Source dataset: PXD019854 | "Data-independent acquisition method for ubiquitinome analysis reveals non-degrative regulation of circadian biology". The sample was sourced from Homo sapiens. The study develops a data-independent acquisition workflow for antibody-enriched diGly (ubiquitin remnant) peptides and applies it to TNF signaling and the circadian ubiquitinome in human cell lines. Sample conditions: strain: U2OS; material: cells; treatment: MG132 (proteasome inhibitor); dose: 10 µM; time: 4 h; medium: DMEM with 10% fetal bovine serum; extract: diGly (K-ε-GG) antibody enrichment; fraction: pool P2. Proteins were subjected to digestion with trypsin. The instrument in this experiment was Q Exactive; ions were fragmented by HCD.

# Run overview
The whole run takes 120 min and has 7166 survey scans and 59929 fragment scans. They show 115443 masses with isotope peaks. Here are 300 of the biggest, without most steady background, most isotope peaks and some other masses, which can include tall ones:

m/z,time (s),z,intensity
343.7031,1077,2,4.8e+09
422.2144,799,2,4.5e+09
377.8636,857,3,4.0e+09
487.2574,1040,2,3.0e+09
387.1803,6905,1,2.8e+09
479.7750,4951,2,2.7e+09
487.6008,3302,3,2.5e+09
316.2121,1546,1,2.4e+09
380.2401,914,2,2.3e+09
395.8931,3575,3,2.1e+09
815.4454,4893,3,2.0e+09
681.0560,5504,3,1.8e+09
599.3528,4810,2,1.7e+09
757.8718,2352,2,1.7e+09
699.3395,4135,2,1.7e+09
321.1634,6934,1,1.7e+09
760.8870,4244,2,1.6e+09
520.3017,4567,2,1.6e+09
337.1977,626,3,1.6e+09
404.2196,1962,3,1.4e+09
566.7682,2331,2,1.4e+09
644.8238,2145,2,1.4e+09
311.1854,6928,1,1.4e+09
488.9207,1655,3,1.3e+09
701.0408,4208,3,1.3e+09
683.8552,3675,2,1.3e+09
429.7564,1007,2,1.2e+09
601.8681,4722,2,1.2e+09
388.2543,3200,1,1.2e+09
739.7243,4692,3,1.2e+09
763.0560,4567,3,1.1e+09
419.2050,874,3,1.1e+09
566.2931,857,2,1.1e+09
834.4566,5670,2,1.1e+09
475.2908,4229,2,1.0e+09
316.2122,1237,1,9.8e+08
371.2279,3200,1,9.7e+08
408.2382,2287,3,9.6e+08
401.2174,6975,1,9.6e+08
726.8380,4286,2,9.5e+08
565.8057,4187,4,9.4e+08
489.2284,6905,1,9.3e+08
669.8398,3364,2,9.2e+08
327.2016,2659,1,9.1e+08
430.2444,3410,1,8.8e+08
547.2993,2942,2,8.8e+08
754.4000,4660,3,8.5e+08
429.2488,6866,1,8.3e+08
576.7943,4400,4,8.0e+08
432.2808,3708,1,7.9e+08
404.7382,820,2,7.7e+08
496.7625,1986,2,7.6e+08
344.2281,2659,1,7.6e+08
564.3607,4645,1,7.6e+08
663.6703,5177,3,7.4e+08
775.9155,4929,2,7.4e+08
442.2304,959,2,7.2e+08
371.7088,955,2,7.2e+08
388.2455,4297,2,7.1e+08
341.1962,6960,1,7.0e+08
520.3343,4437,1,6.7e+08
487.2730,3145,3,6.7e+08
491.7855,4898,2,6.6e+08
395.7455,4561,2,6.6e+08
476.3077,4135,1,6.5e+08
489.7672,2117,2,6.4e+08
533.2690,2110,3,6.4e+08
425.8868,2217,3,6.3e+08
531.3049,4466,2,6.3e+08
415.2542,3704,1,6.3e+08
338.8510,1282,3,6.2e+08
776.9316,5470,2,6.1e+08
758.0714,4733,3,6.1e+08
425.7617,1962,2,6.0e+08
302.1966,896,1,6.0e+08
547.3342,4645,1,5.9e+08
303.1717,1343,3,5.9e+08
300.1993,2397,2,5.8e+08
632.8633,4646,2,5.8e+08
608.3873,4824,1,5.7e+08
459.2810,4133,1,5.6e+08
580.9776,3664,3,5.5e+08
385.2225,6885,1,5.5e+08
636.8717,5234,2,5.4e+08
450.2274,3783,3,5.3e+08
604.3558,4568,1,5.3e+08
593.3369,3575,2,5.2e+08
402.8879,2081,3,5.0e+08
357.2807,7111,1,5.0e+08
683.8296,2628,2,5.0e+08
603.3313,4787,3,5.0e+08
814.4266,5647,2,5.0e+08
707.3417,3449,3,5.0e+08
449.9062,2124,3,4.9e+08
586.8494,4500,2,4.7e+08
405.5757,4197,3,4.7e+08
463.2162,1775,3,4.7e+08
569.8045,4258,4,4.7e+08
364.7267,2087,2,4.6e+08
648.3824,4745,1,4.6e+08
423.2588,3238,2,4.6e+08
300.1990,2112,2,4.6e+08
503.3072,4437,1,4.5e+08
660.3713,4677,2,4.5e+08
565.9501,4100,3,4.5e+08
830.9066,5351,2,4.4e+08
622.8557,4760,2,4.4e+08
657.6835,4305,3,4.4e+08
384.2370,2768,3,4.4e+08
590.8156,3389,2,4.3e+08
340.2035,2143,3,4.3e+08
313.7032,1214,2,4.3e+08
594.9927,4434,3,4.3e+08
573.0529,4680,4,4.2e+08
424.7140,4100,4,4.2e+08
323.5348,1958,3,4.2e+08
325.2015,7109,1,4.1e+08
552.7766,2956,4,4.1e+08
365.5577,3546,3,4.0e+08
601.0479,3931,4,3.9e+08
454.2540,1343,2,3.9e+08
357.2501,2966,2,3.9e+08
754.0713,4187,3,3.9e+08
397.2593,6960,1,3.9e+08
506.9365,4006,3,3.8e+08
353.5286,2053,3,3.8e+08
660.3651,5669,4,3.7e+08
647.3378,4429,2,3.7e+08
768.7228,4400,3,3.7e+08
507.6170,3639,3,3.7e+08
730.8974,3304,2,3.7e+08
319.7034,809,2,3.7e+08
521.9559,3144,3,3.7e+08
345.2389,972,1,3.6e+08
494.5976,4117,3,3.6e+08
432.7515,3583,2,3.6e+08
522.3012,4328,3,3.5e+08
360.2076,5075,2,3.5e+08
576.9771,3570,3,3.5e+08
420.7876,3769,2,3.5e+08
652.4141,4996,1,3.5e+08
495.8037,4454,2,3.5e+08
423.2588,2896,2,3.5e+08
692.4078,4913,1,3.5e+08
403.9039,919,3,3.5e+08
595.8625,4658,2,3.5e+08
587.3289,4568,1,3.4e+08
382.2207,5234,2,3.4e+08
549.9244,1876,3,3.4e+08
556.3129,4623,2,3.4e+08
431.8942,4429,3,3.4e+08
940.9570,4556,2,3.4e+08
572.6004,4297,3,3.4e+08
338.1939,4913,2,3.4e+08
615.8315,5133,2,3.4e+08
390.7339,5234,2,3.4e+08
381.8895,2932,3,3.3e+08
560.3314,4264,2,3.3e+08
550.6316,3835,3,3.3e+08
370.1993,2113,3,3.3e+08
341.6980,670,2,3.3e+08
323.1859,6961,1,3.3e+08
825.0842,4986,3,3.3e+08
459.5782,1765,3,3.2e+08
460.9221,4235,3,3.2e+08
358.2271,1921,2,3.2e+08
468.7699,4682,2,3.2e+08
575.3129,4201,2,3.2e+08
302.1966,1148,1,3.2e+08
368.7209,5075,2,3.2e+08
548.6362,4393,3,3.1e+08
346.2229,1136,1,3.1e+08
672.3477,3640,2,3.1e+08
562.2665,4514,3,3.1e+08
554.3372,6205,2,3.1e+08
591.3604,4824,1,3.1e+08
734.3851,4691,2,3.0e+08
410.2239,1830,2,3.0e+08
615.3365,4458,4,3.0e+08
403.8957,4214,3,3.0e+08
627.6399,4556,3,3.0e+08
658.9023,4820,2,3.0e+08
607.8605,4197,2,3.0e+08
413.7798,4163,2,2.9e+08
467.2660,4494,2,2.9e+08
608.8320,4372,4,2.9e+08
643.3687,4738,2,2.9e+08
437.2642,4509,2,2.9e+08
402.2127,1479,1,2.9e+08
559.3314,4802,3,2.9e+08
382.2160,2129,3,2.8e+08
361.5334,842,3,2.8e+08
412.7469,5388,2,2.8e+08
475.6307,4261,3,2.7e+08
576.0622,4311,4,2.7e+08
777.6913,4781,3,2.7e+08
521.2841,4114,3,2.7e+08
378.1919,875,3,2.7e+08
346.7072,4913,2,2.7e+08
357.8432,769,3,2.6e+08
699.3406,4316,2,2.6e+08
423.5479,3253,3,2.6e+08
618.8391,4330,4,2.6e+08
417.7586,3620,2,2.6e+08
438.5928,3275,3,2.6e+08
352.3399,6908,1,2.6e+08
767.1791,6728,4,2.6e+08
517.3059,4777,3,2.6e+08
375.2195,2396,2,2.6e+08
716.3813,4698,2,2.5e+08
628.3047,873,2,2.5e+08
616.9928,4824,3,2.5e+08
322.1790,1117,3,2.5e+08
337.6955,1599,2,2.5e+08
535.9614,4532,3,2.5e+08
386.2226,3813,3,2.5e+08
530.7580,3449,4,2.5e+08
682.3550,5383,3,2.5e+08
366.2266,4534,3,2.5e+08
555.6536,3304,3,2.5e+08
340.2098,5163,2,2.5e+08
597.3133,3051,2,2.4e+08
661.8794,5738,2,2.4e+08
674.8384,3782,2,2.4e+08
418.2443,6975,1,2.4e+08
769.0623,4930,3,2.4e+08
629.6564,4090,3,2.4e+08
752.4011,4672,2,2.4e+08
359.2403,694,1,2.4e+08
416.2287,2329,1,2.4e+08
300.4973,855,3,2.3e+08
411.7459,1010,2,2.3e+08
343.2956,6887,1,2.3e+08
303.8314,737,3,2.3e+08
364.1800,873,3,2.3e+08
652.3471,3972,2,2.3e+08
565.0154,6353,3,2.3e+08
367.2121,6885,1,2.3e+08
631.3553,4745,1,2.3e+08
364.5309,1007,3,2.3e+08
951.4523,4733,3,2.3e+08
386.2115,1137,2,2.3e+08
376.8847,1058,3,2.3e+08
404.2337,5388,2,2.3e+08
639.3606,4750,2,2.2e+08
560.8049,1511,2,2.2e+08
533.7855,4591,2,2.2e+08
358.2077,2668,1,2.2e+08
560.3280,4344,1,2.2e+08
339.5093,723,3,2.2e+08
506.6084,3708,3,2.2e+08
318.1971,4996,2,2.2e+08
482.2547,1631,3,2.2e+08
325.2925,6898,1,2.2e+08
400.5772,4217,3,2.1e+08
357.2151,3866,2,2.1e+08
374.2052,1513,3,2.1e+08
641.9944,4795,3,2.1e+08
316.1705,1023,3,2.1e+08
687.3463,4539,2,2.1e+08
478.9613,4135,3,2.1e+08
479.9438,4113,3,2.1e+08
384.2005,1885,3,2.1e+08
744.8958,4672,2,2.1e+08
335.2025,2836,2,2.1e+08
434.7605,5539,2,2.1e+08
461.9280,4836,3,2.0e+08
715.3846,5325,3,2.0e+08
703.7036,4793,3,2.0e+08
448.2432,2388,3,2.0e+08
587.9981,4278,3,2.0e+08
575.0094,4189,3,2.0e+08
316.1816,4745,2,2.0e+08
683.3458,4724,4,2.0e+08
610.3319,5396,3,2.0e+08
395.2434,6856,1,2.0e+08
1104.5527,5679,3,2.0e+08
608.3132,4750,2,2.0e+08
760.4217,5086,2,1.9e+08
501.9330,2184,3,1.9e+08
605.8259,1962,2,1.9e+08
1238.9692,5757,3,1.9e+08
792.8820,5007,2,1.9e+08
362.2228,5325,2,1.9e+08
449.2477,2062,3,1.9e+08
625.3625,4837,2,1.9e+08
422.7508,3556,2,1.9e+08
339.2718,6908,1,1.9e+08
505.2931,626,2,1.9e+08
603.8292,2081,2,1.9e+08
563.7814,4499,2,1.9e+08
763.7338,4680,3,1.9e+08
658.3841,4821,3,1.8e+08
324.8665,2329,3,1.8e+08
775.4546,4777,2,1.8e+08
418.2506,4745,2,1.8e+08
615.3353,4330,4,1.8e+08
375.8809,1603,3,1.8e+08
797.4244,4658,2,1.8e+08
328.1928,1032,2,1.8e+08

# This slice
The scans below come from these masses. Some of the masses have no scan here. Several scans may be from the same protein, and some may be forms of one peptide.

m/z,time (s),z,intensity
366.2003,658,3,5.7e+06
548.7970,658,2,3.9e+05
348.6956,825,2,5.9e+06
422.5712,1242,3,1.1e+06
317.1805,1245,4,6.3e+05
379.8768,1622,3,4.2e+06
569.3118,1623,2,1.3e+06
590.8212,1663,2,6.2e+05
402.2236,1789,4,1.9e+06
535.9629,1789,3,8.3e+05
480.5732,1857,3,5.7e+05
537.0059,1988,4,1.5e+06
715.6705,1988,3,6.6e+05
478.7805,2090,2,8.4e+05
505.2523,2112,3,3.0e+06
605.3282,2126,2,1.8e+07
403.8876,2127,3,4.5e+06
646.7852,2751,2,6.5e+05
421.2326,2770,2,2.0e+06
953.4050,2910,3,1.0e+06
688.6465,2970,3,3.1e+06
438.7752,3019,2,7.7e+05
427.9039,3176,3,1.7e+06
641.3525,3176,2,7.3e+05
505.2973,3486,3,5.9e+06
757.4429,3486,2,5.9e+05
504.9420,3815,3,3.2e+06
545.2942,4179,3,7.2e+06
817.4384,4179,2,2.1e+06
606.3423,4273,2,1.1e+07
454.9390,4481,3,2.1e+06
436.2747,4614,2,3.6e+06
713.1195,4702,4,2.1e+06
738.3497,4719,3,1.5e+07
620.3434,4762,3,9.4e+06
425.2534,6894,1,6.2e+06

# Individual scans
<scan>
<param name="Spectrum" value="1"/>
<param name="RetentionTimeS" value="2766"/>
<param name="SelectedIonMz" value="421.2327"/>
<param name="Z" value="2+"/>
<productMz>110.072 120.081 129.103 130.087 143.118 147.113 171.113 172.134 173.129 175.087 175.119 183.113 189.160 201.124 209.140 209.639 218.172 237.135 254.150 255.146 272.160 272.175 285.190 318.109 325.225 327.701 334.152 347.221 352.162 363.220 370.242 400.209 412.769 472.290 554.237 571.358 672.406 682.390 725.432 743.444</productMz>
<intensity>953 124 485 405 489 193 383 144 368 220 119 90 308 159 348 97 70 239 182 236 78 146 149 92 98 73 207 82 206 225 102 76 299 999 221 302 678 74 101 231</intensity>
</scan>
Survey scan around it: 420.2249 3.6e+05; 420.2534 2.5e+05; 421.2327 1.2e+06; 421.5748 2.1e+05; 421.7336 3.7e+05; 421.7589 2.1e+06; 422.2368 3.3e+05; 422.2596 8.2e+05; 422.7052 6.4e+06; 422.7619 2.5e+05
Fragment matches: no assignments
Putative peptide: no reliable match

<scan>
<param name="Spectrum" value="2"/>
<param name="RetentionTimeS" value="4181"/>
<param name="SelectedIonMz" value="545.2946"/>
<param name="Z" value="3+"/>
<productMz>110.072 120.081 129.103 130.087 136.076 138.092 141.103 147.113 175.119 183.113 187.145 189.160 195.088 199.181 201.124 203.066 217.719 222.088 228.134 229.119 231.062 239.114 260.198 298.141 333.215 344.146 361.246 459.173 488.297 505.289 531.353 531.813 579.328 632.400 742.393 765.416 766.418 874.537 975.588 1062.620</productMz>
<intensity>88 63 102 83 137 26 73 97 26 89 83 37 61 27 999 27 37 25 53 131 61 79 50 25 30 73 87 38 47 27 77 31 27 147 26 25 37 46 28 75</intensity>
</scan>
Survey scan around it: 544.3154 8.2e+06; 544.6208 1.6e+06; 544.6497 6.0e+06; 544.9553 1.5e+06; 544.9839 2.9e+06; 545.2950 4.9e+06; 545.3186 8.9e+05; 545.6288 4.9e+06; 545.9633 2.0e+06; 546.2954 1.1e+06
Fragment matches: y1-H2O at 129.103; y1-NH3 at 130.087; y1 at 147.113; a2 at 201.124; int. DD-CO at 203.066; b2 at 229.119; int. DD at 231.062; y2 at 260.198; b3 at 344.146; y3 at 361.246; b4 at 459.173; y8^2 at 488.297; y5 at 531.353; y9^2 at 531.813; y6 at 632.400; y7 at 874.537; y8 at 975.588; y9 at 1062.620
Putative peptide: DLDDISTK[+114.0429]TGITLK (prob. 0.99)

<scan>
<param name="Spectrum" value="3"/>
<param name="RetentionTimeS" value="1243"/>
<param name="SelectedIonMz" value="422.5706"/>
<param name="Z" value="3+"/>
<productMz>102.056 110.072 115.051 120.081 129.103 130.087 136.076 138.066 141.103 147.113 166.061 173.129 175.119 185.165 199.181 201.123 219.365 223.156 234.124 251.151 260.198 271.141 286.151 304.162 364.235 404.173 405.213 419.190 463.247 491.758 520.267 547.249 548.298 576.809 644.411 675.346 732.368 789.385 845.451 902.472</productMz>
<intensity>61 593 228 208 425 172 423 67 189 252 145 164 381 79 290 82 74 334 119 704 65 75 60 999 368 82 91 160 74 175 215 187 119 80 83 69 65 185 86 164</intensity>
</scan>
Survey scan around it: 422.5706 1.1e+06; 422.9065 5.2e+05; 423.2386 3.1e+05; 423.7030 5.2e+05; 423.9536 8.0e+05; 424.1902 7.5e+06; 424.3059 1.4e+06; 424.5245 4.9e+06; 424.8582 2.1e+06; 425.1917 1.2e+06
Fragment matches: imm. E at 102.056; imm. H at 110.072; y1 at 175.119; a2 at 199.181; int. LH-CO at 223.156; int. LH at 251.151; y2-H2O at 286.151; y2 at 304.162; b3 at 364.235; y3 at 419.190; y7^2 at 520.267; y4 at 547.249; y8^2 at 576.809; y5 at 789.385; y6 at 902.472
Putative peptide: ILHIK[+114.0429]QDER (prob. 0.99)

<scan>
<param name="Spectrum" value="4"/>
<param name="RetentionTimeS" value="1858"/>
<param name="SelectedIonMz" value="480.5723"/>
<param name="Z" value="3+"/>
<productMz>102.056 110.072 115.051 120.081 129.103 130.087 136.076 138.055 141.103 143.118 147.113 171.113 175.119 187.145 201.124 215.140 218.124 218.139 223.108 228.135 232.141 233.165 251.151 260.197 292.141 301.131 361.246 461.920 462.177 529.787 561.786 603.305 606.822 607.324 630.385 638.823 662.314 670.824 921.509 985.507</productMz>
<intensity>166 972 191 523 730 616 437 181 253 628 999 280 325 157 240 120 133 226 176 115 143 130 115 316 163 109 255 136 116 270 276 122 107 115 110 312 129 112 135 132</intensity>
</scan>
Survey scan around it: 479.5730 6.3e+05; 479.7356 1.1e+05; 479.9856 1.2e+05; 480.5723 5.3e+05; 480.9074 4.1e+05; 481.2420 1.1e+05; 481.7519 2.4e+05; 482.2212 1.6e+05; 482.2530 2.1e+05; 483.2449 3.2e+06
Fragment matches: imm. H at 110.072; y1-H2O at 129.103; y1-NH3 at 130.087; imm. Y at 136.076; a2 at 143.118; y1 at 147.113; b2 at 171.113; int. TL-CO at 187.145; int. VT at 201.124; int. TL at 215.140; y2 at 260.197; int. HY at 301.131; y3 at 361.246; y9-CH4SO^2 at 529.787; y9^2 at 561.786; y6-CH4SO at 630.385; y11-CH4SO^2 at 638.823; y11-NH3^2 at 662.314; y11^2 at 670.824; y8-CH4SO at 921.509; y8 at 985.507
Putative peptide: VAM[+15.9949]HYQM[+15.9949]SVTLK (prob. 0.99)

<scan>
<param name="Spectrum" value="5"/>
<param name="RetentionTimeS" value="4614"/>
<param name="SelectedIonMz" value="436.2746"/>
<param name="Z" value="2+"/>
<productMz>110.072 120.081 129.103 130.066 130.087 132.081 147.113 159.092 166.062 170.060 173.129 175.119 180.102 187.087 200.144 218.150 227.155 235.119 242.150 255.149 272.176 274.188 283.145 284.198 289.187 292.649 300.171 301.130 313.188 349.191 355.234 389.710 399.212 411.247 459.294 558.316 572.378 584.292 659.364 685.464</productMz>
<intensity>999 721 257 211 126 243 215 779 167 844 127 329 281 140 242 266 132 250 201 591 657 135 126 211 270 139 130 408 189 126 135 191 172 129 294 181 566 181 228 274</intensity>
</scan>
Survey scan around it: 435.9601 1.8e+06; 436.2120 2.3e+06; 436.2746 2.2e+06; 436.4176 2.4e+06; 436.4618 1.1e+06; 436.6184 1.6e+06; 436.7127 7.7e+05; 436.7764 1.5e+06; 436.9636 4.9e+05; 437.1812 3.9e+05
Fragment matches: y1-H2O at 129.103; y1-NH3 at 130.087; y1 at 147.113; imm. W at 159.092; y2 at 218.150; int. GLA at 242.150; a2 at 272.176; int. LLG at 284.198; y3 at 289.187; b2 at 300.171; int. GLAA at 313.188; int. LGLA at 355.234; y5 at 459.294; y6 at 572.378; y7 at 685.464
Putative peptide: WLLGLAAK (prob. 0.99)

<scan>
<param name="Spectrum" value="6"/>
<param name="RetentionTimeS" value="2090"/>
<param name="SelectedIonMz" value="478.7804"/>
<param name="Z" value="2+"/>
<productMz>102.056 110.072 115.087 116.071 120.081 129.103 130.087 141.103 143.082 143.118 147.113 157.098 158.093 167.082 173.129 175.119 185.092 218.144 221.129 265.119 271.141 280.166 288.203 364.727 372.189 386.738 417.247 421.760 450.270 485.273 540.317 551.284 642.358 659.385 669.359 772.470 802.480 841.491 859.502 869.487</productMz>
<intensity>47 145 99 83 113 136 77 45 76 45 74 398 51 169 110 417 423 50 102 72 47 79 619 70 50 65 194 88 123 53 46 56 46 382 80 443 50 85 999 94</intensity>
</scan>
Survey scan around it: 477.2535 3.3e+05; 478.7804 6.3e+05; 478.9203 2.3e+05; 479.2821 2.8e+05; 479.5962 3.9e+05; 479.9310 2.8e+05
Fragment matches: imm. E at 102.056; a2 at 157.098; y1-NH3 at 158.093; b2-H2O at 167.082; y1 at 175.119; b2 at 185.092; b3-H2O at 280.166; y2 at 288.203; int. K[+114.0429]E at 372.189; y5^2 at 386.738; y3 at 417.247; int. LK[+114.0429]E at 485.273; b4 at 540.317; y4-NH3 at 642.358; y4 at 659.385; b5 at 669.359; y5 at 772.470; y6-H2O at 841.491; y6 at 859.502
Putative peptide: PSLK[+114.0429]EIR (prob. 0.50); alternatively PSLK[+114.0429]ELR (prob. 0.50)
I/L variants: identical fragment masses.

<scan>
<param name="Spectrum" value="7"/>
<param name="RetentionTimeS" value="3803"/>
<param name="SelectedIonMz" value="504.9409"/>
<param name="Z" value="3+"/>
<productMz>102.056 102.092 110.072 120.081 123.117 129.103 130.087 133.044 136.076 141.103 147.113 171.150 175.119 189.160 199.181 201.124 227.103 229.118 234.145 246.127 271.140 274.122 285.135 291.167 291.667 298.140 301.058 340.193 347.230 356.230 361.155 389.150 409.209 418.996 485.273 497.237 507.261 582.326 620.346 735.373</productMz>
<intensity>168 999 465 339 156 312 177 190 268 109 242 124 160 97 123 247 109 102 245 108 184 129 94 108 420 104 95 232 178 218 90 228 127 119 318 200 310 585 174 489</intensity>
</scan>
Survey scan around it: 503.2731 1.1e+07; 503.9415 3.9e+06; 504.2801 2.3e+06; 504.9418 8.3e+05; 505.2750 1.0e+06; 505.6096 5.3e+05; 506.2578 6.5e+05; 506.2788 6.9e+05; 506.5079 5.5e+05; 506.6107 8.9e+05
Fragment matches: imm. E at 102.056; y1-H2O at 129.103; y1-NH3 at 130.087; imm. C(cam) at 133.044; y1 at 147.113; int. LS at 201.124; int. EP at 227.103; int. DI at 229.118; y2 at 234.145; int. IC[+57.0215]-CO at 246.127; int. IC[+57.0215] at 274.122; b4^2 at 291.667; b5^2 at 340.193; y3 at 347.230; b2 at 356.230; int. C[+57.0215]LS at 361.155; int. DIC[+57.0215] at 389.150; y7-NH3^2 at 409.209; b3 at 485.273; y4 at 507.261; b4 at 582.326; y5 at 620.346; y6 at 735.373
Putative peptide: LK[+114.0429]EPPVDIC[+57.0215]LSK (prob. 0.99)

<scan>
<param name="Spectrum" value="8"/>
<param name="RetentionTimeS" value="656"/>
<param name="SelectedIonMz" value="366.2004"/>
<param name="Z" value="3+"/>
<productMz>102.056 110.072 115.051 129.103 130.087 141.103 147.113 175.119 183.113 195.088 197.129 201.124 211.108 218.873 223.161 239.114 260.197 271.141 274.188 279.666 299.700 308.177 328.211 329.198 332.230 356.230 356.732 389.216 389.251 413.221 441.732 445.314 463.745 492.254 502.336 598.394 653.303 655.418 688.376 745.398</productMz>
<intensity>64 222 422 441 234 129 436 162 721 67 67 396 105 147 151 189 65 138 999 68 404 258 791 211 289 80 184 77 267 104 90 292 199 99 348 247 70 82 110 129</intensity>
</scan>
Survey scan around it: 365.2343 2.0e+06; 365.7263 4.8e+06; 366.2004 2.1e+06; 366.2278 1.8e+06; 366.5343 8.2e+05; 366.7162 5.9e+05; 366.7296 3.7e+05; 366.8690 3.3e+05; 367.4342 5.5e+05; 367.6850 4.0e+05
Fragment matches: imm. H at 110.072; y1 at 175.119; b2-H2O at 197.129; y2 at 274.188; y3 at 389.216; y6^2 at 441.732; y7^2 at 492.254; y5 at 745.398
Putative peptide: LTHNK[+114.0429]DVR (prob. 0.99)

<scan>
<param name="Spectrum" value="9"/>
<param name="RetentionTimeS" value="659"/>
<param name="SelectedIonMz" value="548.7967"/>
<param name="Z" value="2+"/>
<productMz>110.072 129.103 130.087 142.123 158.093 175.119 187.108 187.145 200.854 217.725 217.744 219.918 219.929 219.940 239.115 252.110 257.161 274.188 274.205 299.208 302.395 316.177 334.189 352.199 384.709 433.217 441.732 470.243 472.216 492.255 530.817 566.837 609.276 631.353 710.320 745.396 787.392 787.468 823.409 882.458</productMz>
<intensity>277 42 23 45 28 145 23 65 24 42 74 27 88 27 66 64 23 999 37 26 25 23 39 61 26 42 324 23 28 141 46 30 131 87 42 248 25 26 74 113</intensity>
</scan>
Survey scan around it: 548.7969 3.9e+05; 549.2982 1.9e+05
The same neutral mass as scan 8, in a different charge state and at about the same time. The peaks in common include that scan's y1, y2, y5, y6^2 and y7^2.
Fragment matches: imm. H at 110.072; y1-NH3 at 158.093; y1 at 175.119; a2 at 187.145; int. TH at 239.115; int. HN at 252.110; y2-NH3 at 257.161; y2 at 274.188; y4^2 at 316.177; b3-H2O at 334.189; b3 at 352.199; y6-NH3^2 at 433.217; y6^2 at 441.732; int. NK[+114.0429]D at 472.216; y7^2 at 492.255; int. HNK[+114.0429]D at 609.276; y4 at 631.353; y5 at 745.396; b6 at 823.409; y6 at 882.458
Putative peptide: LTHNK[+114.0429]DVR (prob. 0.99)

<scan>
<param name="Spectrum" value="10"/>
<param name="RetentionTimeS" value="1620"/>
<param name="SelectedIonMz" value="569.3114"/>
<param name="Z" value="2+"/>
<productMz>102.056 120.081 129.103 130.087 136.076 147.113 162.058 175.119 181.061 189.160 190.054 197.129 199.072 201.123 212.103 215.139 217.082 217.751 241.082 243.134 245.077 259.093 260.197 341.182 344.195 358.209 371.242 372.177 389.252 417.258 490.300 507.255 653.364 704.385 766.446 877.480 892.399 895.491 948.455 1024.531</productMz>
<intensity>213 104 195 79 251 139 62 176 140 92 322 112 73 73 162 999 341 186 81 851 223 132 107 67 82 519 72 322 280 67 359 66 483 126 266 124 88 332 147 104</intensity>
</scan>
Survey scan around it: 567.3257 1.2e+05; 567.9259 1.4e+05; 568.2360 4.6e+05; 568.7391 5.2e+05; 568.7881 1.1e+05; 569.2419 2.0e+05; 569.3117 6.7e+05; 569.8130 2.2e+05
Fragment matches: imm. E at 102.056; y1-H2O at 129.103; y1-NH3 at 130.087; imm. Y at 136.076; y1 at 147.113; a2 at 215.139; int. EE-H2O at 241.082; b2 at 243.134; int. EE at 259.093; int. TK[+114.0429] at 344.195; y2-H2O at 371.242; b3 at 372.177; y2 at 389.252; y3 at 490.300; int. YTK[+114.0429] at 507.255; y4 at 653.364; y5 at 766.446; y6-H2O at 877.480; y6 at 895.491; y7 at 1024.531
Putative peptide: LEELYTK[+114.0429]K (prob. 0.99)

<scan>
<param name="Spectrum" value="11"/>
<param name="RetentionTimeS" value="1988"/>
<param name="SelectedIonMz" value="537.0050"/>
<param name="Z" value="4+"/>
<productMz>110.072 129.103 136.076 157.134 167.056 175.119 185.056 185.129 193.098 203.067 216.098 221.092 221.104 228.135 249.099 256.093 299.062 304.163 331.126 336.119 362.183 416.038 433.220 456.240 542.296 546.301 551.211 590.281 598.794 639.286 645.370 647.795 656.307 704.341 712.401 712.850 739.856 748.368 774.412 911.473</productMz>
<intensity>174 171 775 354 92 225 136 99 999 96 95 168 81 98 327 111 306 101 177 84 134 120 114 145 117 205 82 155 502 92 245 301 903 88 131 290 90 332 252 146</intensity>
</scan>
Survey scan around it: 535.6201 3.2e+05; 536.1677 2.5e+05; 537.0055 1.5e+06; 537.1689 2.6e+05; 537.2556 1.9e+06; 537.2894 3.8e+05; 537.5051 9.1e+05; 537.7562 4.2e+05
Fragment matches: imm. H at 110.072; imm. Y at 136.076; int. AI-CO at 157.134; y1 at 175.119; int. DS-H2O at 185.056; int. AI at 185.129; a2 at 193.098; int. DS at 203.067; int. SAG at 216.098; b2 at 221.092; int. AGV at 228.135; y2 at 304.163; int. DSAG at 331.126; b3 at 336.119; y6^2 at 456.240; y3 at 546.301; b6 at 551.211; y9-NH3^2 at 590.281; y9^2 at 598.794; y4 at 645.370; y10-NH3^2 at 647.795; y10^2 at 656.307; y11-NH3^2 at 704.341; y11^2 at 712.850; y12-NH3^2 at 739.856; y12^2 at 748.368; y5 at 774.412; y6 at 911.473
Putative peptide: GYDSAGVAIDGNNHEVK[+114.0429]ER (prob. 0.99)

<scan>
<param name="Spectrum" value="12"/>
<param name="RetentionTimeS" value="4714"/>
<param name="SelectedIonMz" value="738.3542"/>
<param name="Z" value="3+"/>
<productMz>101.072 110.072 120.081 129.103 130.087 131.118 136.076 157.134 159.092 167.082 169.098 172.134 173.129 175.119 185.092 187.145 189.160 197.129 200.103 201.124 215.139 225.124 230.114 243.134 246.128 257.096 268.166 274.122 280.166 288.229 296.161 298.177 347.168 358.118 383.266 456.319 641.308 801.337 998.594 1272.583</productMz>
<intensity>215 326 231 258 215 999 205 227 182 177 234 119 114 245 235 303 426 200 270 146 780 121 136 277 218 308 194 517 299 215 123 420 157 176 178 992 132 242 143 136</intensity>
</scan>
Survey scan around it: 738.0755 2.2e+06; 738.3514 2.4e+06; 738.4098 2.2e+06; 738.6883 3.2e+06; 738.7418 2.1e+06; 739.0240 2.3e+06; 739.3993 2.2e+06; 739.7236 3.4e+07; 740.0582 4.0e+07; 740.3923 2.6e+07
Fragment matches: imm. Q at 101.072; imm. F at 120.081; y1 at 175.119; a2 at 246.128; b2 at 274.122; y3 at 347.168; y5 at 641.308; y6 at 801.337; y10 at 1272.583
Putative peptide: LC[+57.0215]PSLIQESAAK[+114.0429]C[+57.0215]FFGDR (prob. 0.90)

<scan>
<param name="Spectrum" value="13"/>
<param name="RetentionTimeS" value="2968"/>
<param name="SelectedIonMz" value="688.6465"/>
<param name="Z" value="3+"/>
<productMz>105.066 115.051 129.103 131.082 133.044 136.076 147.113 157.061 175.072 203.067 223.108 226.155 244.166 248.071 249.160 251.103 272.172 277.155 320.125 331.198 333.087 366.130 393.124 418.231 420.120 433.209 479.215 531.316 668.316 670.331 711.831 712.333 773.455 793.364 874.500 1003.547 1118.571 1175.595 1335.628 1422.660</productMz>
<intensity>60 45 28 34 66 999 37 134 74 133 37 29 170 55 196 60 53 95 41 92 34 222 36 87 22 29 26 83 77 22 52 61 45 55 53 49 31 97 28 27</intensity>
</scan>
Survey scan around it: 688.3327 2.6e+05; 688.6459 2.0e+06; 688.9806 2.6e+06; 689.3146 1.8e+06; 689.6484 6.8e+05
Fragment matches: y1-H2O at 129.103; imm. C(cam) at 133.044; imm. Y at 136.076; y1 at 147.113; a2 at 175.072; b2 at 203.067; int. YS-CO at 223.108; y2-H2O at 226.155; y2 at 244.166; int. SC[+57.0215] at 248.071; int. YL-CO at 249.160; int. YS at 251.103; int. YL at 277.155; y3 at 331.198; int. C[+57.0215]GD at 333.087; b3 at 366.130; y4 at 418.231; int. SC[+57.0215]GD at 420.120; b4 at 479.215; y5 at 531.316; y11^2 at 668.316; y12^2 at 711.831; y12^2 isotope at 712.333; y6 at 773.455; y13^2 at 793.364; y7 at 874.500; y8 at 1003.547; y9 at 1118.571; y10 at 1175.595; y11 at 1335.628; y12 at 1422.660
Putative peptide: SDYLYSC[+57.0215]GDETK[+114.0429]LSSPK (prob. 0.99)

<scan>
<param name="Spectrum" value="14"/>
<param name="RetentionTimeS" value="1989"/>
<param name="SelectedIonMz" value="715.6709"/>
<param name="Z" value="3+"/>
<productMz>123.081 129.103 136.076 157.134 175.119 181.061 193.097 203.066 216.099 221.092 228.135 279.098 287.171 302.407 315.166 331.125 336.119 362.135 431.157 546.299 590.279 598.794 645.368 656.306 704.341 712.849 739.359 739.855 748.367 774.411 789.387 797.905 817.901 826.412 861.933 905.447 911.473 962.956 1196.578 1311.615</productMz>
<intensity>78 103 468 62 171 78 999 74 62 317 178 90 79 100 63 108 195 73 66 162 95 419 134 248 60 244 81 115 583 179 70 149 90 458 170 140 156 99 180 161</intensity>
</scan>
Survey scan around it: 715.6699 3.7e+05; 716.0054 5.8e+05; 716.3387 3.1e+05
The same neutral mass as scan 11, at another charge and at about the same time. Shared peaks include that scan's y3, y4, y5, y6, y9^2, y10^2, y11^2 and y12^2.
Fragment matches: imm. Y at 136.076; y1 at 175.119; a2 at 193.097; int. DS at 203.066; int. SAG at 216.099; b2 at 221.092; int. AGV at 228.135; int. YD at 279.098; int. SAGV at 315.166; int. DSAG at 331.125; b3 at 336.119; y3 at 546.299; y9-NH3^2 at 590.279; y9^2 at 598.794; y4 at 645.368; y10^2 at 656.306; y11-NH3^2 at 704.341; y11^2 at 712.849; y12-H2O^2 at 739.359; y12-NH3^2 at 739.855; y12^2 at 748.367; y5 at 774.411; y13-NH3^2 at 789.387; y13^2 at 797.905; y14-NH3^2 at 817.901; y14^2 at 826.412; y15^2 at 861.933; y16^2 at 905.447; y6 at 911.473; y17^2 at 962.956; y9 at 1196.578; y10 at 1311.615
Putative peptide: GYDSAGVAIDGNNHEVK[+114.0429]ER (prob. 0.99)

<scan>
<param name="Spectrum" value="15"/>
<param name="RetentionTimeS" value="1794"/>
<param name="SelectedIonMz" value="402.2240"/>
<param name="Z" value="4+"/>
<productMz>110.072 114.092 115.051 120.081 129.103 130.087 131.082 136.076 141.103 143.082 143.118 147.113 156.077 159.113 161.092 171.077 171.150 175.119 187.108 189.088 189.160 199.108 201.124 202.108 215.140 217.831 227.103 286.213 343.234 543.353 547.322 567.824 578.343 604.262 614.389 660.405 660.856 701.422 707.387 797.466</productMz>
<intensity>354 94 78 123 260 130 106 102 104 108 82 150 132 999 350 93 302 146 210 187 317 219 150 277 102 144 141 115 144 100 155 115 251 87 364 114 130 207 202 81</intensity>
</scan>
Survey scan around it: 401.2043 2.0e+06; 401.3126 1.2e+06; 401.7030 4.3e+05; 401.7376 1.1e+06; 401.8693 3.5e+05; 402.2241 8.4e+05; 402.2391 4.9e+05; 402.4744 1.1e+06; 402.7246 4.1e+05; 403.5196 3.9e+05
Fragment matches: imm. H at 110.072; y1-H2O at 129.103; y1-NH3 at 130.087; y1 at 147.113; a2 at 159.113; b2 at 187.108; y2-NH3 at 201.124; y4 at 547.322; y9^2 at 567.824; y5 at 660.405; y11^2 at 660.856; y6 at 797.466
Putative peptide: VSVADHSLHLSK[+114.0429]AK (prob. 0.98)

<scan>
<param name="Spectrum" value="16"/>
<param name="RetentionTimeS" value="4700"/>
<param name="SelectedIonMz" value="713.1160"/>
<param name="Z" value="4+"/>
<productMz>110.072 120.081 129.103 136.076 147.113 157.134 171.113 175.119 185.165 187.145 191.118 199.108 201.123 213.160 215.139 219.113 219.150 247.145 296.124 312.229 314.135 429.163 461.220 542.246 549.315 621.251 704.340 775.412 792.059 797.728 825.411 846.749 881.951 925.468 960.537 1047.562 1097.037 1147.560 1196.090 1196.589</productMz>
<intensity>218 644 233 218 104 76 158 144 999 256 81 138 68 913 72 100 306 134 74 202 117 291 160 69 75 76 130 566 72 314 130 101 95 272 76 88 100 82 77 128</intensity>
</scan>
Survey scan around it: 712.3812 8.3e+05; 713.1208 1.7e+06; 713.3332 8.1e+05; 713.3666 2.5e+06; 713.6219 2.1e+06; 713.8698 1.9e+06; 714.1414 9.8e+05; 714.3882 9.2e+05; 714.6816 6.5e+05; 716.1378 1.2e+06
Fragment matches: imm. F at 120.081; int. PT-CO at 171.113; y1 at 175.119; a2 at 185.165; int. PT at 199.108; int. IS at 201.123; b2 at 213.160; int. VF-CO at 219.150; int. VF at 247.145; int. PTD-H2O at 296.124; b3 at 312.229; int. PTD at 314.135; int. PTDD at 429.163; int. PTDDI at 542.246; y4 at 549.315; y12^2 at 704.340; y6 at 775.412; y20^3 at 797.728; y13^2 at 825.411; y21^3 at 846.749; y14^2 at 881.951; y15^2 at 925.468; y8 at 960.537; y9 at 1047.562; y18^2 at 1097.037; y19^2 at 1147.560; y20^2 at 1196.090; y20^2 isotope at 1196.589
Putative peptide: LVVFPTDDISLK[+114.0429]C[+57.0215]EASGKPEVQFR (prob. 0.99)

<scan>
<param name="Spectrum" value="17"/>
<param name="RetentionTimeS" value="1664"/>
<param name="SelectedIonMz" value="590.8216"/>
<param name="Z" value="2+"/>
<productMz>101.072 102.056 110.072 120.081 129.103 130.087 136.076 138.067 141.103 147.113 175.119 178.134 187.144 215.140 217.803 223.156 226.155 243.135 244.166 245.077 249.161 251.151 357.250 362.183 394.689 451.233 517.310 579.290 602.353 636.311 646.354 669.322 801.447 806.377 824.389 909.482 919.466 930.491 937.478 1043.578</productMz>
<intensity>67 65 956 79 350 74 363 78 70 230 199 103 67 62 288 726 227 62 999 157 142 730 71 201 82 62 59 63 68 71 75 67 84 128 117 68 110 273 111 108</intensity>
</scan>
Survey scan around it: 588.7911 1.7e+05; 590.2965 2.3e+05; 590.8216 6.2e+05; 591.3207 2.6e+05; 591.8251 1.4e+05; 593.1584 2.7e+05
Fragment matches: imm. Q at 101.072; imm. E at 102.056; imm. H at 110.072; y1-H2O at 129.103; y1-NH3 at 130.087; y1 at 147.113; int. LE-CO at 215.140; a2 at 223.156; y2-H2O at 226.155; int. LE at 243.135; y2 at 244.166; b2 at 251.151; y3 at 357.250; b3-H2O at 362.183; b4 at 451.233; b5 at 579.290; y6 at 602.353; b6 at 636.311; y8 at 801.447; b8-H2O at 806.377; b8 at 824.389; a9 at 909.482; b9-H2O at 919.466; y9 at 930.491; b9 at 937.478; y10 at 1043.578
Putative peptide: HLEAQGTSLPK (prob. 0.99)

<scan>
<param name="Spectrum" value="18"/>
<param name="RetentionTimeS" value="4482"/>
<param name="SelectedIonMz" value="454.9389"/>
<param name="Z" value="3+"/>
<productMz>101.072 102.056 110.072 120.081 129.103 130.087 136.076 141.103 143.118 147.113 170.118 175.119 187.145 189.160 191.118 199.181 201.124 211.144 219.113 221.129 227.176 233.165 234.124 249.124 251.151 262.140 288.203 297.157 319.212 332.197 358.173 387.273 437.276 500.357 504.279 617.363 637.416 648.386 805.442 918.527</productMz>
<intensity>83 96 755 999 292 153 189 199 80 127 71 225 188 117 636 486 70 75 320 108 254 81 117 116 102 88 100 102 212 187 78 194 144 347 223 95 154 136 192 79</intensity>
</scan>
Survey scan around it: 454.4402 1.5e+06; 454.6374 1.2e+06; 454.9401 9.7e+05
Fragment matches: imm. F at 120.081; y1-H2O at 129.103; y1-NH3 at 130.087; y1 at 147.113; a2 at 191.118; b2 at 219.113; y2 at 262.140; b3 at 332.197; y3 at 504.279; y4 at 617.363; y6 at 805.442; y7 at 918.527
Putative peptide: AFLLISTLK[+114.0429]DK (prob. 0.99)

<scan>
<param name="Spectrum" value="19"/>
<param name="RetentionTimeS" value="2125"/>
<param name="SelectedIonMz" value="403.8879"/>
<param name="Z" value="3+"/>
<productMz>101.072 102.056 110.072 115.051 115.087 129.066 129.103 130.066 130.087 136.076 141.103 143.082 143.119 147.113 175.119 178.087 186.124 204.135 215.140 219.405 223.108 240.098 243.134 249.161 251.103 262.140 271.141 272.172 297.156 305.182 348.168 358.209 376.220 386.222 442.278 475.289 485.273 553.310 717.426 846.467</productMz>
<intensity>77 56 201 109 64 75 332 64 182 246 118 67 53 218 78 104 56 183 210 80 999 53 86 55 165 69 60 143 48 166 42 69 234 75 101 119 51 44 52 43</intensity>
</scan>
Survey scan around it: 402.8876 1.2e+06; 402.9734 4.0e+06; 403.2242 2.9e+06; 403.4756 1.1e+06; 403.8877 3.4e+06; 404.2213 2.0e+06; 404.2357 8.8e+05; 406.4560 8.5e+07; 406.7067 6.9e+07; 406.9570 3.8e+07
Fragment matches: imm. E at 102.056; y1-H2O at 129.103; y1-NH3 at 130.087; imm. Y at 136.076; y1 at 147.113; y2-H2O at 186.124; y2 at 204.135; int. LE-CO at 215.140; a2 at 223.108; int. LE at 243.134; b2 at 251.103; y3 at 305.182; y4-H2O at 358.209; y4 at 376.220; y5 at 475.289; int. LEK[+114.0429] at 485.273; y6 at 717.426; y7 at 846.467
Putative peptide: SYLEK[+114.0429]VATGK (prob. 0.99)

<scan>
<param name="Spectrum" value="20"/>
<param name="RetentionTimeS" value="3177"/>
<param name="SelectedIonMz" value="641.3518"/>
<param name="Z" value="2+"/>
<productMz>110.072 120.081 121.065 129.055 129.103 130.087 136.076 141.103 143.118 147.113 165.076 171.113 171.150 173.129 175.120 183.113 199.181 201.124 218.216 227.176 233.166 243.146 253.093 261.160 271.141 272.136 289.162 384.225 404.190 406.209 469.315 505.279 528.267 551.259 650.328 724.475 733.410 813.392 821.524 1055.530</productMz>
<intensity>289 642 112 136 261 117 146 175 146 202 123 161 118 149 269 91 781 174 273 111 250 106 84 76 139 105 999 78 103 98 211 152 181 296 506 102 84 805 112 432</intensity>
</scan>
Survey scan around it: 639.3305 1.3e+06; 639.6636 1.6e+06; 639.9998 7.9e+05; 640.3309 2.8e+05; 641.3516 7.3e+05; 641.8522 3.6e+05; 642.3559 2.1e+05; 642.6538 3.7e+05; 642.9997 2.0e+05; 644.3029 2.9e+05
Fragment matches: imm. F at 120.081; imm. Y at 136.076; y1 at 175.120; a2 at 199.181; b2 at 227.176; y2-NH3 at 272.136; y2 at 289.162; y3 at 404.190; int. K[+114.0429]Y at 406.209; b3 at 469.315; int. K[+114.0429]YV at 505.279; y7^2 at 528.267; y4 at 551.259; y5 at 650.328; y6 at 813.392; y7 at 1055.530
Putative peptide: LIK[+114.0429]YVFDNR (prob. 0.99)

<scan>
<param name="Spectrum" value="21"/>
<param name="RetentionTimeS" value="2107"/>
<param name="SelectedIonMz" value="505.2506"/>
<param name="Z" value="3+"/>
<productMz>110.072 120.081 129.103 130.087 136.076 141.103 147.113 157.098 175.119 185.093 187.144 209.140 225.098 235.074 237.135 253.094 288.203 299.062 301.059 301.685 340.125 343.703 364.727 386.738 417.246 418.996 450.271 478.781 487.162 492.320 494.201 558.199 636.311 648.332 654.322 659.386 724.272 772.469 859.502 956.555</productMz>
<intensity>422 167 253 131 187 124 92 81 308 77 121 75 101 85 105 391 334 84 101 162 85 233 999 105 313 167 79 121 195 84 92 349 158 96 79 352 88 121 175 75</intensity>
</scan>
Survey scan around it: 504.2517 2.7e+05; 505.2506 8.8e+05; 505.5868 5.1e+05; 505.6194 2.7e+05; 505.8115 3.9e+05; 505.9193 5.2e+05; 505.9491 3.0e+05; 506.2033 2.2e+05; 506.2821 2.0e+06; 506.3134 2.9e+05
Fragment matches: imm. H at 110.072; int. PS-CO at 157.098; y1 at 175.119; int. PS at 185.093; a2 at 225.098; int. SM[+15.9949] at 235.074; b2 at 253.094; y2 at 288.203; b3 at 340.125; y5^2 at 386.738; y3 at 417.246; y7^2 at 478.781; b4 at 487.162; b5-CH4SO at 494.201; b5 at 558.199; y4 at 659.386; b7-H2O at 724.272; y5 at 772.469; y6 at 859.502; y7 at 956.555
Putative peptide: DHSM[+15.9949]APSLK[+114.0429]ELR (prob. 0.90)

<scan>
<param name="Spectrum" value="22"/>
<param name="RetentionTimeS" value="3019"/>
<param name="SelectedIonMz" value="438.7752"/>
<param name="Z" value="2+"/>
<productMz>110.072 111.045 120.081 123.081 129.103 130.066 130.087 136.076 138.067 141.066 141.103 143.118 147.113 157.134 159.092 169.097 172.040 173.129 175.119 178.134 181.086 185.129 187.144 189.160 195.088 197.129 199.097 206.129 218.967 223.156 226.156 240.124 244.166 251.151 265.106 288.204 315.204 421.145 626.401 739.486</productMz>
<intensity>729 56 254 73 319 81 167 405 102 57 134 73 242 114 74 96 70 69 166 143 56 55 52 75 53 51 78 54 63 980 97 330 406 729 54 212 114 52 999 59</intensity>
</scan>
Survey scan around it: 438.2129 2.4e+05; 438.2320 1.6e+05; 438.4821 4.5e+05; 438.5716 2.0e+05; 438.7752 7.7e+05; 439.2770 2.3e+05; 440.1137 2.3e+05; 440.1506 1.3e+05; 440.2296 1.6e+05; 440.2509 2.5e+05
Fragment matches: imm. H at 110.072; int. PA-CO at 141.103; int. AL-CO at 157.134; int. PA at 169.097; y1 at 175.119; int. AL at 185.129; a2 at 223.156; b2 at 251.151; y2 at 288.204; y6 at 626.401; y7 at 739.486
Putative peptide: HLPALGLR (prob. 0.50)

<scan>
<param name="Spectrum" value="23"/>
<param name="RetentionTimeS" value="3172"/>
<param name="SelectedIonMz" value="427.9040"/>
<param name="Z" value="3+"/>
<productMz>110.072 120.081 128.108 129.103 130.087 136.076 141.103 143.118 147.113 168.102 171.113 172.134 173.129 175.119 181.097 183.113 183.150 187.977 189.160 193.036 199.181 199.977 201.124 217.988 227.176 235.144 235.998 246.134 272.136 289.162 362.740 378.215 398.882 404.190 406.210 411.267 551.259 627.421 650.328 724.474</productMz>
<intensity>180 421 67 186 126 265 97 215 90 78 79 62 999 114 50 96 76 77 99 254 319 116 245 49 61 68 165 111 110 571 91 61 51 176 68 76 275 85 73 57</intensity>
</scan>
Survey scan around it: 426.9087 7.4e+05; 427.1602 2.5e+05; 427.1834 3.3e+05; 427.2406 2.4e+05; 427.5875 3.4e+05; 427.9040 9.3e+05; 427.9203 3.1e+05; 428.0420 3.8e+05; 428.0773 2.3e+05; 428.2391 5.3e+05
The same neutral mass as scan 20, at another charge and at about the same time. The peaks in common include that scan's b2, y1, y2, y3, y4 and y5.
Fragment matches: imm. F at 120.081; imm. Y at 136.076; y1 at 175.119; a2 at 199.181; b2 at 227.176; y2-NH3 at 272.136; y2 at 289.162; y3 at 404.190; y4 at 551.259; y5 at 650.328
Putative peptide: LIK[+114.0429]YVFDNR (prob. 0.99)

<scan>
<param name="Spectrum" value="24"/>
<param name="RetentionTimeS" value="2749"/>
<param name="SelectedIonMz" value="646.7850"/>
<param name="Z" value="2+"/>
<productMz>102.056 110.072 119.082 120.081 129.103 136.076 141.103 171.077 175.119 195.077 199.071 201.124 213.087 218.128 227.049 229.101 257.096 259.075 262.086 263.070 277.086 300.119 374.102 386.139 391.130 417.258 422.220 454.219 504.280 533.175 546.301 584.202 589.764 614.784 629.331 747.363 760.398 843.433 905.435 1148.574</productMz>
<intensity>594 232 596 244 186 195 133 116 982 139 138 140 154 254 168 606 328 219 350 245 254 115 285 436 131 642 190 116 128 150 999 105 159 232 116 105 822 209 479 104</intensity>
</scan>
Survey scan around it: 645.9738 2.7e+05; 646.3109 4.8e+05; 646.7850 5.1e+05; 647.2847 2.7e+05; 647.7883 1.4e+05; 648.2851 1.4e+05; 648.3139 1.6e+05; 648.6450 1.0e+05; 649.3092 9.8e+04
Fragment matches: no assignments
Putative peptide: none found

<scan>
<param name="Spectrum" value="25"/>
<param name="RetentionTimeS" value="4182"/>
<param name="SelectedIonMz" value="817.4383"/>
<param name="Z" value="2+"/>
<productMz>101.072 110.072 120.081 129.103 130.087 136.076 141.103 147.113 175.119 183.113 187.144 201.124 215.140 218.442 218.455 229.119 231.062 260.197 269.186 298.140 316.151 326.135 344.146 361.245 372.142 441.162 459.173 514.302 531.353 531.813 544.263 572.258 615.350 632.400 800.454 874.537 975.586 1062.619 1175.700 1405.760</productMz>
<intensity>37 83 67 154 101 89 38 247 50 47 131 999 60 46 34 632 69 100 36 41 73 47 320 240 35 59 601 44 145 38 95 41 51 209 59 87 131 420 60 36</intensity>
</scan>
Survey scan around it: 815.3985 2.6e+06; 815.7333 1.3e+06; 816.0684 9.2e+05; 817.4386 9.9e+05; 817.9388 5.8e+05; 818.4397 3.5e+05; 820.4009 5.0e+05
Same neutral mass as scan 2, in a different charge state and at about the same time. Shared peaks include scan 2's y2, y3, y5, y6, y7, y8, y9 and y9^2.
Fragment matches: y1-H2O at 129.103; y1-NH3 at 130.087; y1 at 147.113; int. IT-CO at 187.144; a2 at 201.124; int. IT at 215.140; b2 at 229.119; int. DD at 231.062; y2 at 260.197; a3 at 316.151; b3-H2O at 326.135; b3 at 344.146; y3 at 361.245; b4-H2O at 441.162; b4 at 459.173; int. K[+114.0429]TGI at 514.302; y5 at 531.353; y9^2 at 531.813; a5 at 544.263; b5 at 572.258; y6 at 632.400; y7 at 874.537; y8 at 975.586; y9 at 1062.619; y10 at 1175.700; y12 at 1405.760
Putative peptide: DLDDISTK[+114.0429]TGITLK (prob. 0.99)

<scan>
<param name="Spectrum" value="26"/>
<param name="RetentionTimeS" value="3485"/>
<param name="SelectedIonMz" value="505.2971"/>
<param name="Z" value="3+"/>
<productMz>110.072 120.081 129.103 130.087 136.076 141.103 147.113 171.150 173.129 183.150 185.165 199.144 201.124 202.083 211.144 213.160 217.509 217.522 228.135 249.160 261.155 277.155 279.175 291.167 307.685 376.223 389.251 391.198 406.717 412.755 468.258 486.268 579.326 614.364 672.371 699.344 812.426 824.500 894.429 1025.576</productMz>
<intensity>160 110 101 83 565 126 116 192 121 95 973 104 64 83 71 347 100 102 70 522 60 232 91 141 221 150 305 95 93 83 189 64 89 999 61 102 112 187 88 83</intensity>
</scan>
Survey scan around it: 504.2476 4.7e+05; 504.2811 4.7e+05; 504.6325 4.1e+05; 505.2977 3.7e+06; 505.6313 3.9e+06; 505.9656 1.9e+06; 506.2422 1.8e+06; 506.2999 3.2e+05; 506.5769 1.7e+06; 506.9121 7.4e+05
Fragment matches: y1-H2O at 129.103; y1-NH3 at 130.087; imm. Y at 136.076; y1 at 147.113; int. PL-CO at 183.150; a2 at 185.165; int. NS at 202.083; int. PL at 211.144; b2 at 213.160; int. IN at 228.135; int. IY-CO at 249.160; int. IY at 277.155; y4^2 at 307.685; b3 at 376.223; y2 at 389.251; int. YIN at 391.198; y6^2 at 412.755; int. PQK[+114.0429] at 468.258; y4 at 614.364; b6-H2O at 672.371; y6 at 824.500; y8 at 1025.576
Putative peptide: VIYINSPLPQK[+114.0429]K (prob. 0.99)

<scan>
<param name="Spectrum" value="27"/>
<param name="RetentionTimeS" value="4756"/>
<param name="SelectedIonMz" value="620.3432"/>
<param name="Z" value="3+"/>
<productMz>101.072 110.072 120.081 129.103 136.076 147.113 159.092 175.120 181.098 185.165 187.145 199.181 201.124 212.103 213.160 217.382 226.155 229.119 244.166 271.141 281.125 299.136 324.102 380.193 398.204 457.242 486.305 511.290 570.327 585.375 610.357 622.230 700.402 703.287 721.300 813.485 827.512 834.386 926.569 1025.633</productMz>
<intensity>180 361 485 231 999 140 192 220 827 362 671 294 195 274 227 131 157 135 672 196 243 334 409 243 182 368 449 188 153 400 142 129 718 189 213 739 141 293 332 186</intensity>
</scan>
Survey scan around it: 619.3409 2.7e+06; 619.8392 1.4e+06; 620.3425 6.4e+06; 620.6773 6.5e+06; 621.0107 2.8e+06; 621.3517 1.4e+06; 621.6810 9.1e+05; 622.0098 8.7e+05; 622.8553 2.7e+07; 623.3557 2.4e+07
Fragment matches: y1-H2O at 129.103; imm. Y at 136.076; y1 at 147.113; int. VL-CO at 185.165; int. ID-CO at 201.124; int. PN at 212.103; int. VL at 213.160; y2-H2O at 226.155; int. ID at 229.119; y2 at 244.166; int. PNS-H2O at 281.125; int. PNS at 299.136; b2 at 324.102; int. PNSV at 398.204; int. DVK[+114.0429] at 457.242; y3 at 486.305; int. PNSVL at 511.290; int. IDVK[+114.0429] at 570.327; y4 at 585.375; int. PNSVLV at 610.357; b5 at 622.230; y5 at 700.402; b6-H2O at 703.287; b6 at 721.300; y6 at 813.485; b7 at 834.386; y7 at 926.569; y8 at 1025.633
Putative peptide: YC[+57.0215]PNSVLVIIDVK[+114.0429]PK (prob. 0.99)

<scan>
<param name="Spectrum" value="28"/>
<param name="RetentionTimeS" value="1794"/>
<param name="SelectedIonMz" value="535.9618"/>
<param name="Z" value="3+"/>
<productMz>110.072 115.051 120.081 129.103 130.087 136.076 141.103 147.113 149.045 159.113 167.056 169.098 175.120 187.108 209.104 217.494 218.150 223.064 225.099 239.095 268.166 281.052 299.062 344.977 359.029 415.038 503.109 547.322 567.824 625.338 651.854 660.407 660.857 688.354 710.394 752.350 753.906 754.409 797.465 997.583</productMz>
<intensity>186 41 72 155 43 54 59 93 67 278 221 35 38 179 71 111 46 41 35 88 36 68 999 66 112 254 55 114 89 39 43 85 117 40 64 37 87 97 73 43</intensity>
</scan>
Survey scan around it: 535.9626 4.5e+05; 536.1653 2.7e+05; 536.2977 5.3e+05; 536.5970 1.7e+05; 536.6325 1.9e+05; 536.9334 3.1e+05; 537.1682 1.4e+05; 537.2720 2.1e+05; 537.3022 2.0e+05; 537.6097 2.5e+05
Same neutral mass as scan 15, at another charge and at about the same time. The peaks in common include that scan's b2, y1, y4, y5, y6, y9^2 and y11^2.
Fragment matches: imm. H at 110.072; y1-H2O at 129.103; y1-NH3 at 130.087; y1 at 147.113; a2 at 159.113; b2-H2O at 169.098; b2 at 187.108; y2 at 218.150; b3-H2O at 268.166; y4 at 547.322; y9^2 at 567.824; y10^2 at 625.338; y11-H2O^2 at 651.854; y5 at 660.407; y11^2 at 660.857; y12^2 at 710.394; y13^2 at 753.906; y13^2 isotope at 754.409; y6 at 797.465; y8 at 997.583
Putative peptide: VSVADHSLHLSK[+114.0429]AK (prob. 0.99)

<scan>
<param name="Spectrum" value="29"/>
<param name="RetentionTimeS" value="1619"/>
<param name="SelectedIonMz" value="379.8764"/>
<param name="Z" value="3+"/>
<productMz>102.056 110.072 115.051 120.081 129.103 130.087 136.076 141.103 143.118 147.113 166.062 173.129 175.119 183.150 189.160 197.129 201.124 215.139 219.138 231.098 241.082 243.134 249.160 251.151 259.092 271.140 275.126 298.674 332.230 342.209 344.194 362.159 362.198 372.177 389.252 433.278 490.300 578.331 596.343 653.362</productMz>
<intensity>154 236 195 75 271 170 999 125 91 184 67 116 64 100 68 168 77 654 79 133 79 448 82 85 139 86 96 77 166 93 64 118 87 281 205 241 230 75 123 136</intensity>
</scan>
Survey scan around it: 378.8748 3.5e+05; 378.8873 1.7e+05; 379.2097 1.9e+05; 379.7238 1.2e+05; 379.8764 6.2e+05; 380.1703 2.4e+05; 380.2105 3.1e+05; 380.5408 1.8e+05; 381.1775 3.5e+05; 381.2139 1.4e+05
The same neutral mass as scan 10, in a different charge state and at about the same time. Recurring here: scan 10's b2, b3, y1, y2, y3 and y4.
Fragment matches: imm. E at 102.056; y1-H2O at 129.103; y1-NH3 at 130.087; imm. Y at 136.076; y1 at 147.113; a2 at 215.139; int. EE-CO at 231.098; int. EE-H2O at 241.082; b2 at 243.134; int. EE at 259.092; int. TK[+114.0429] at 344.194; b3 at 372.177; y2 at 389.252; y3 at 490.300; y4 at 653.362
Putative peptide: LEELYTK[+114.0429]K (prob. 0.99)

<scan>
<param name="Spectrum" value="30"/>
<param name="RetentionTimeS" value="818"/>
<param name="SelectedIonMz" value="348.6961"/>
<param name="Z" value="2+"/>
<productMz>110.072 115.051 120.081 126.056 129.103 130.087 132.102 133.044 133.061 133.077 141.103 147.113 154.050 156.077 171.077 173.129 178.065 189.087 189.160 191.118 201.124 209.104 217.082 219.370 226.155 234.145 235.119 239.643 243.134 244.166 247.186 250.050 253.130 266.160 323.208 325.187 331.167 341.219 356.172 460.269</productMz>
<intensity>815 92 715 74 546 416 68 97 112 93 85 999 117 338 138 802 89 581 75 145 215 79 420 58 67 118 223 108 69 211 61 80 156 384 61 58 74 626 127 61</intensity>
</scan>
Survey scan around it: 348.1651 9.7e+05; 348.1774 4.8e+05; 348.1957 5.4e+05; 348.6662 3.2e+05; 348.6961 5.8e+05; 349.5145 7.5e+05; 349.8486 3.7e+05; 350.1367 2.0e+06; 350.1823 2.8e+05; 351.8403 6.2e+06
Fragment matches: no assignments
Putative peptide: unidentified

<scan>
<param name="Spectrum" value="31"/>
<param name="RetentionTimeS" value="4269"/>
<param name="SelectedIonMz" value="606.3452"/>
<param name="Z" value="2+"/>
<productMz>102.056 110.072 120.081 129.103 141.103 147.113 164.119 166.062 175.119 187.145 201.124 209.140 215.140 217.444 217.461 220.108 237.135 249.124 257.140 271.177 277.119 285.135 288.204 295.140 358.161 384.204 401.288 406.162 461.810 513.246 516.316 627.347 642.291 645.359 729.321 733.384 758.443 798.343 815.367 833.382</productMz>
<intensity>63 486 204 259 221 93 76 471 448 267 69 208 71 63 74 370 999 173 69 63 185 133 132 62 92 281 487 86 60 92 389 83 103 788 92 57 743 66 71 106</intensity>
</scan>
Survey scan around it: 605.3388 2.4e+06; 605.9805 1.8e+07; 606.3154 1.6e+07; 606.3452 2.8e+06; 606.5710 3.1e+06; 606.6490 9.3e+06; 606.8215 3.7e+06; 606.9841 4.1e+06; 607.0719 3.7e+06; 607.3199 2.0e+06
Fragment matches: a1 at 102.056; imm. H at 110.072; y1-H2O at 129.103; y1 at 147.113; y8^2 at 461.810
Putative peptide: EC[+57.0215]HLVILSLK (prob. 0.60); alternatively TAHATRERIR with an M+1 precursor (prob. 0.10)
Different peptides fit this precursor.

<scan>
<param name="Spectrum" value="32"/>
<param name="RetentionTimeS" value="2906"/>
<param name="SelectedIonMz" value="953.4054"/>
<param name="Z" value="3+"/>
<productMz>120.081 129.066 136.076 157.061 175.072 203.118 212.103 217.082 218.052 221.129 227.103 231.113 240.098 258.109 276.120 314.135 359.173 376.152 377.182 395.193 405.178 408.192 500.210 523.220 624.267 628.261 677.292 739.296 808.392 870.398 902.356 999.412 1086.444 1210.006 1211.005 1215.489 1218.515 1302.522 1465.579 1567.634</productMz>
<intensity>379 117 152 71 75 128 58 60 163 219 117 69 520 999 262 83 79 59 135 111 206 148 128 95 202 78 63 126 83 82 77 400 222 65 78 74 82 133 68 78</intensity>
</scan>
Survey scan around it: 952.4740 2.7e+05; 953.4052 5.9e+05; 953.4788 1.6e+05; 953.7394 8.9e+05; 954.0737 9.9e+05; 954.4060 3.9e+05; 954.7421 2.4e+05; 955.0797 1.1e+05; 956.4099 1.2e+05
Fragment matches: imm. F at 120.081; imm. Y at 136.076; b2-H2O at 157.061; b2 at 175.072; int. ES at 217.082; int. PE at 227.103; b3-H2O at 258.109; b3 at 276.120; int. PES at 314.135; int. PYD at 376.152; b4-H2O at 405.178; y3 at 408.192; y8^2 at 500.210; y4 at 523.220; y5 at 624.267; int. PESANE at 628.261; y6 at 739.296; y7 at 902.356; y8 at 999.412; y9 at 1086.444; y20-NH3^2 at 1210.006; y10 at 1215.489; y20^2 at 1218.515; y11 at 1302.522; y12 at 1465.579
Putative peptide: SSTFPESANEK[+114.0429]TYSESPYDTDC[+57.0215]TK (prob. 0.99)

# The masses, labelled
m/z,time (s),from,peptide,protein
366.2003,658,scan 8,LTHNK[+114.0429]DVR,FIBP
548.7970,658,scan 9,LTHNK[+114.0429]DVR,FIBP
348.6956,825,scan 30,unassigned,-
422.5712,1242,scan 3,ILHIK[+114.0429]QDER,L1CAM
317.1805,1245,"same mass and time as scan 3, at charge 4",ILHIK[+114.0429]QDER,L1CAM
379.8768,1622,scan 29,LEELYTK[+114.0429]K,PSMD13
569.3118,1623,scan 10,LEELYTK[+114.0429]K,PSMD13
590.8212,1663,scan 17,HLEAQGTSLPK,NEPRO
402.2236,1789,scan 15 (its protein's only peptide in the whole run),VSVADHSLHLSK[+114.0429]AK,PRDX4 (rests on one peptide)
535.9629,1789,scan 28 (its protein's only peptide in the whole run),VSVADHSLHLSK[+114.0429]AK,PRDX4 (rests on one peptide)
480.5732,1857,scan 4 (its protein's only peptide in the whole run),VAM[+15.9949]HYQM[+15.9949]SVTLK,JAGN1 (rests on one peptide)
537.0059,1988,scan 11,GYDSAGVAIDGNNHEVK[+114.0429]ER,GFPT2
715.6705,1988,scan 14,GYDSAGVAIDGNNHEVK[+114.0429]ER,GFPT2
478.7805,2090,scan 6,PSLK[+114.0429]EIR (I or L uncertain),ICE2 (or a close relative)
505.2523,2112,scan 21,DHSM[+15.9949]APSLK[+114.0429]ELR,ICE2
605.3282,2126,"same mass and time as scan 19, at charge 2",SYLEK[+114.0429]VATGK,PSMD7
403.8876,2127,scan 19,SYLEK[+114.0429]VATGK,PSMD7
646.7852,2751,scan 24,unassigned,-
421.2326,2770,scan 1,unassigned,-
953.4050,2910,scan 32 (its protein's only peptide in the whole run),SSTFPESANEK[+114.0429]TYSESPYDTDC[+57.0215]TK,CCDC186 (rests on one peptide)
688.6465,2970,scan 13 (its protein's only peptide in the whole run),SDYLYSC[+57.0215]GDETK[+114.0429]LSSPK,SPRED1 (rests on one peptide)
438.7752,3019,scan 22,HLPALGLR (uncertain),"LRR1, if the peptide is right"
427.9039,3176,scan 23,LIK[+114.0429]YVFDNR,GFPT2
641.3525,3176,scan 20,LIK[+114.0429]YVFDNR,GFPT2
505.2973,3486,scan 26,VIYINSPLPQK[+114.0429]K,ICE2
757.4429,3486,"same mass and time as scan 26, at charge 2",VIYINSPLPQK[+114.0429]K,ICE2
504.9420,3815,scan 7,LK[+114.0429]EPPVDIC[+57.0215]LSK,LRR1
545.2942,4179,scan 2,DLDDISTK[+114.0429]TGITLK,FIBP
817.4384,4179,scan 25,DLDDISTK[+114.0429]TGITLK,FIBP
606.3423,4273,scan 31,EC[+57.0215]HLVILSLK (uncertain),"NEPRO, if the peptide is right"
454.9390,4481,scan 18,AFLLISTLK[+114.0429]DK,LRR1
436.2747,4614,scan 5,WLLGLAAK,ZSWIM8
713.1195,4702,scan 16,LVVFPTDDISLK[+114.0429]C[+57.0215]EASGKPEVQFR,L1CAM
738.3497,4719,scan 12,LC[+57.0215]PSLIQESAAK[+114.0429]C[+57.0215]FFGDR,DUS3L
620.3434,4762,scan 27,YC[+57.0215]PNSVLVIIDVK[+114.0429]PK,PSMD7
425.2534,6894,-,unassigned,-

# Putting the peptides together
- Scans 2, 8, 9 and 25: 2 peptides of Acidic fibroblast growth factor intracellular-binding protein (FIBP, O43427). These scans cover residues 119-132 and 293-300 of its 364 residues.
- Scans 3 and 16: 2 peptides of Neural cell adhesion molecule L1 (L1CAM, P32004). These scans cover residues 45-68 and 176-184 of its 1257 residues.
- Scans 6, 21 and 26: 3 peptides of Little elongation complex subunit 2 (ICE2, Q659A1). These scans cover residues 33-44 and 321-332 of its 982 residues. 1 of the peptides could also come from a close relative.
- Scans 7 and 18: 2 peptides of Leucine-rich repeat protein 1 (LRR1, Q96L50). These scans cover residues 45-55 and 83-94 of its 414 residues. Scan 22 may belong here too.
- Scans 11, 14, 20 and 23: 2 peptides of Glutamine--fructose-6-phosphate aminotransferase [isomerizing] 2 (GFPT2, O94808). These scans cover residues 34-52 and 152-160 of its 682 residues.
- Scans 19 and 27: 2 peptides of 26S proteasome non-ATPase regulatory subunit 7 (PSMD7, P51665). These scans cover residues 115-129 and 210-219 of its 324 residues.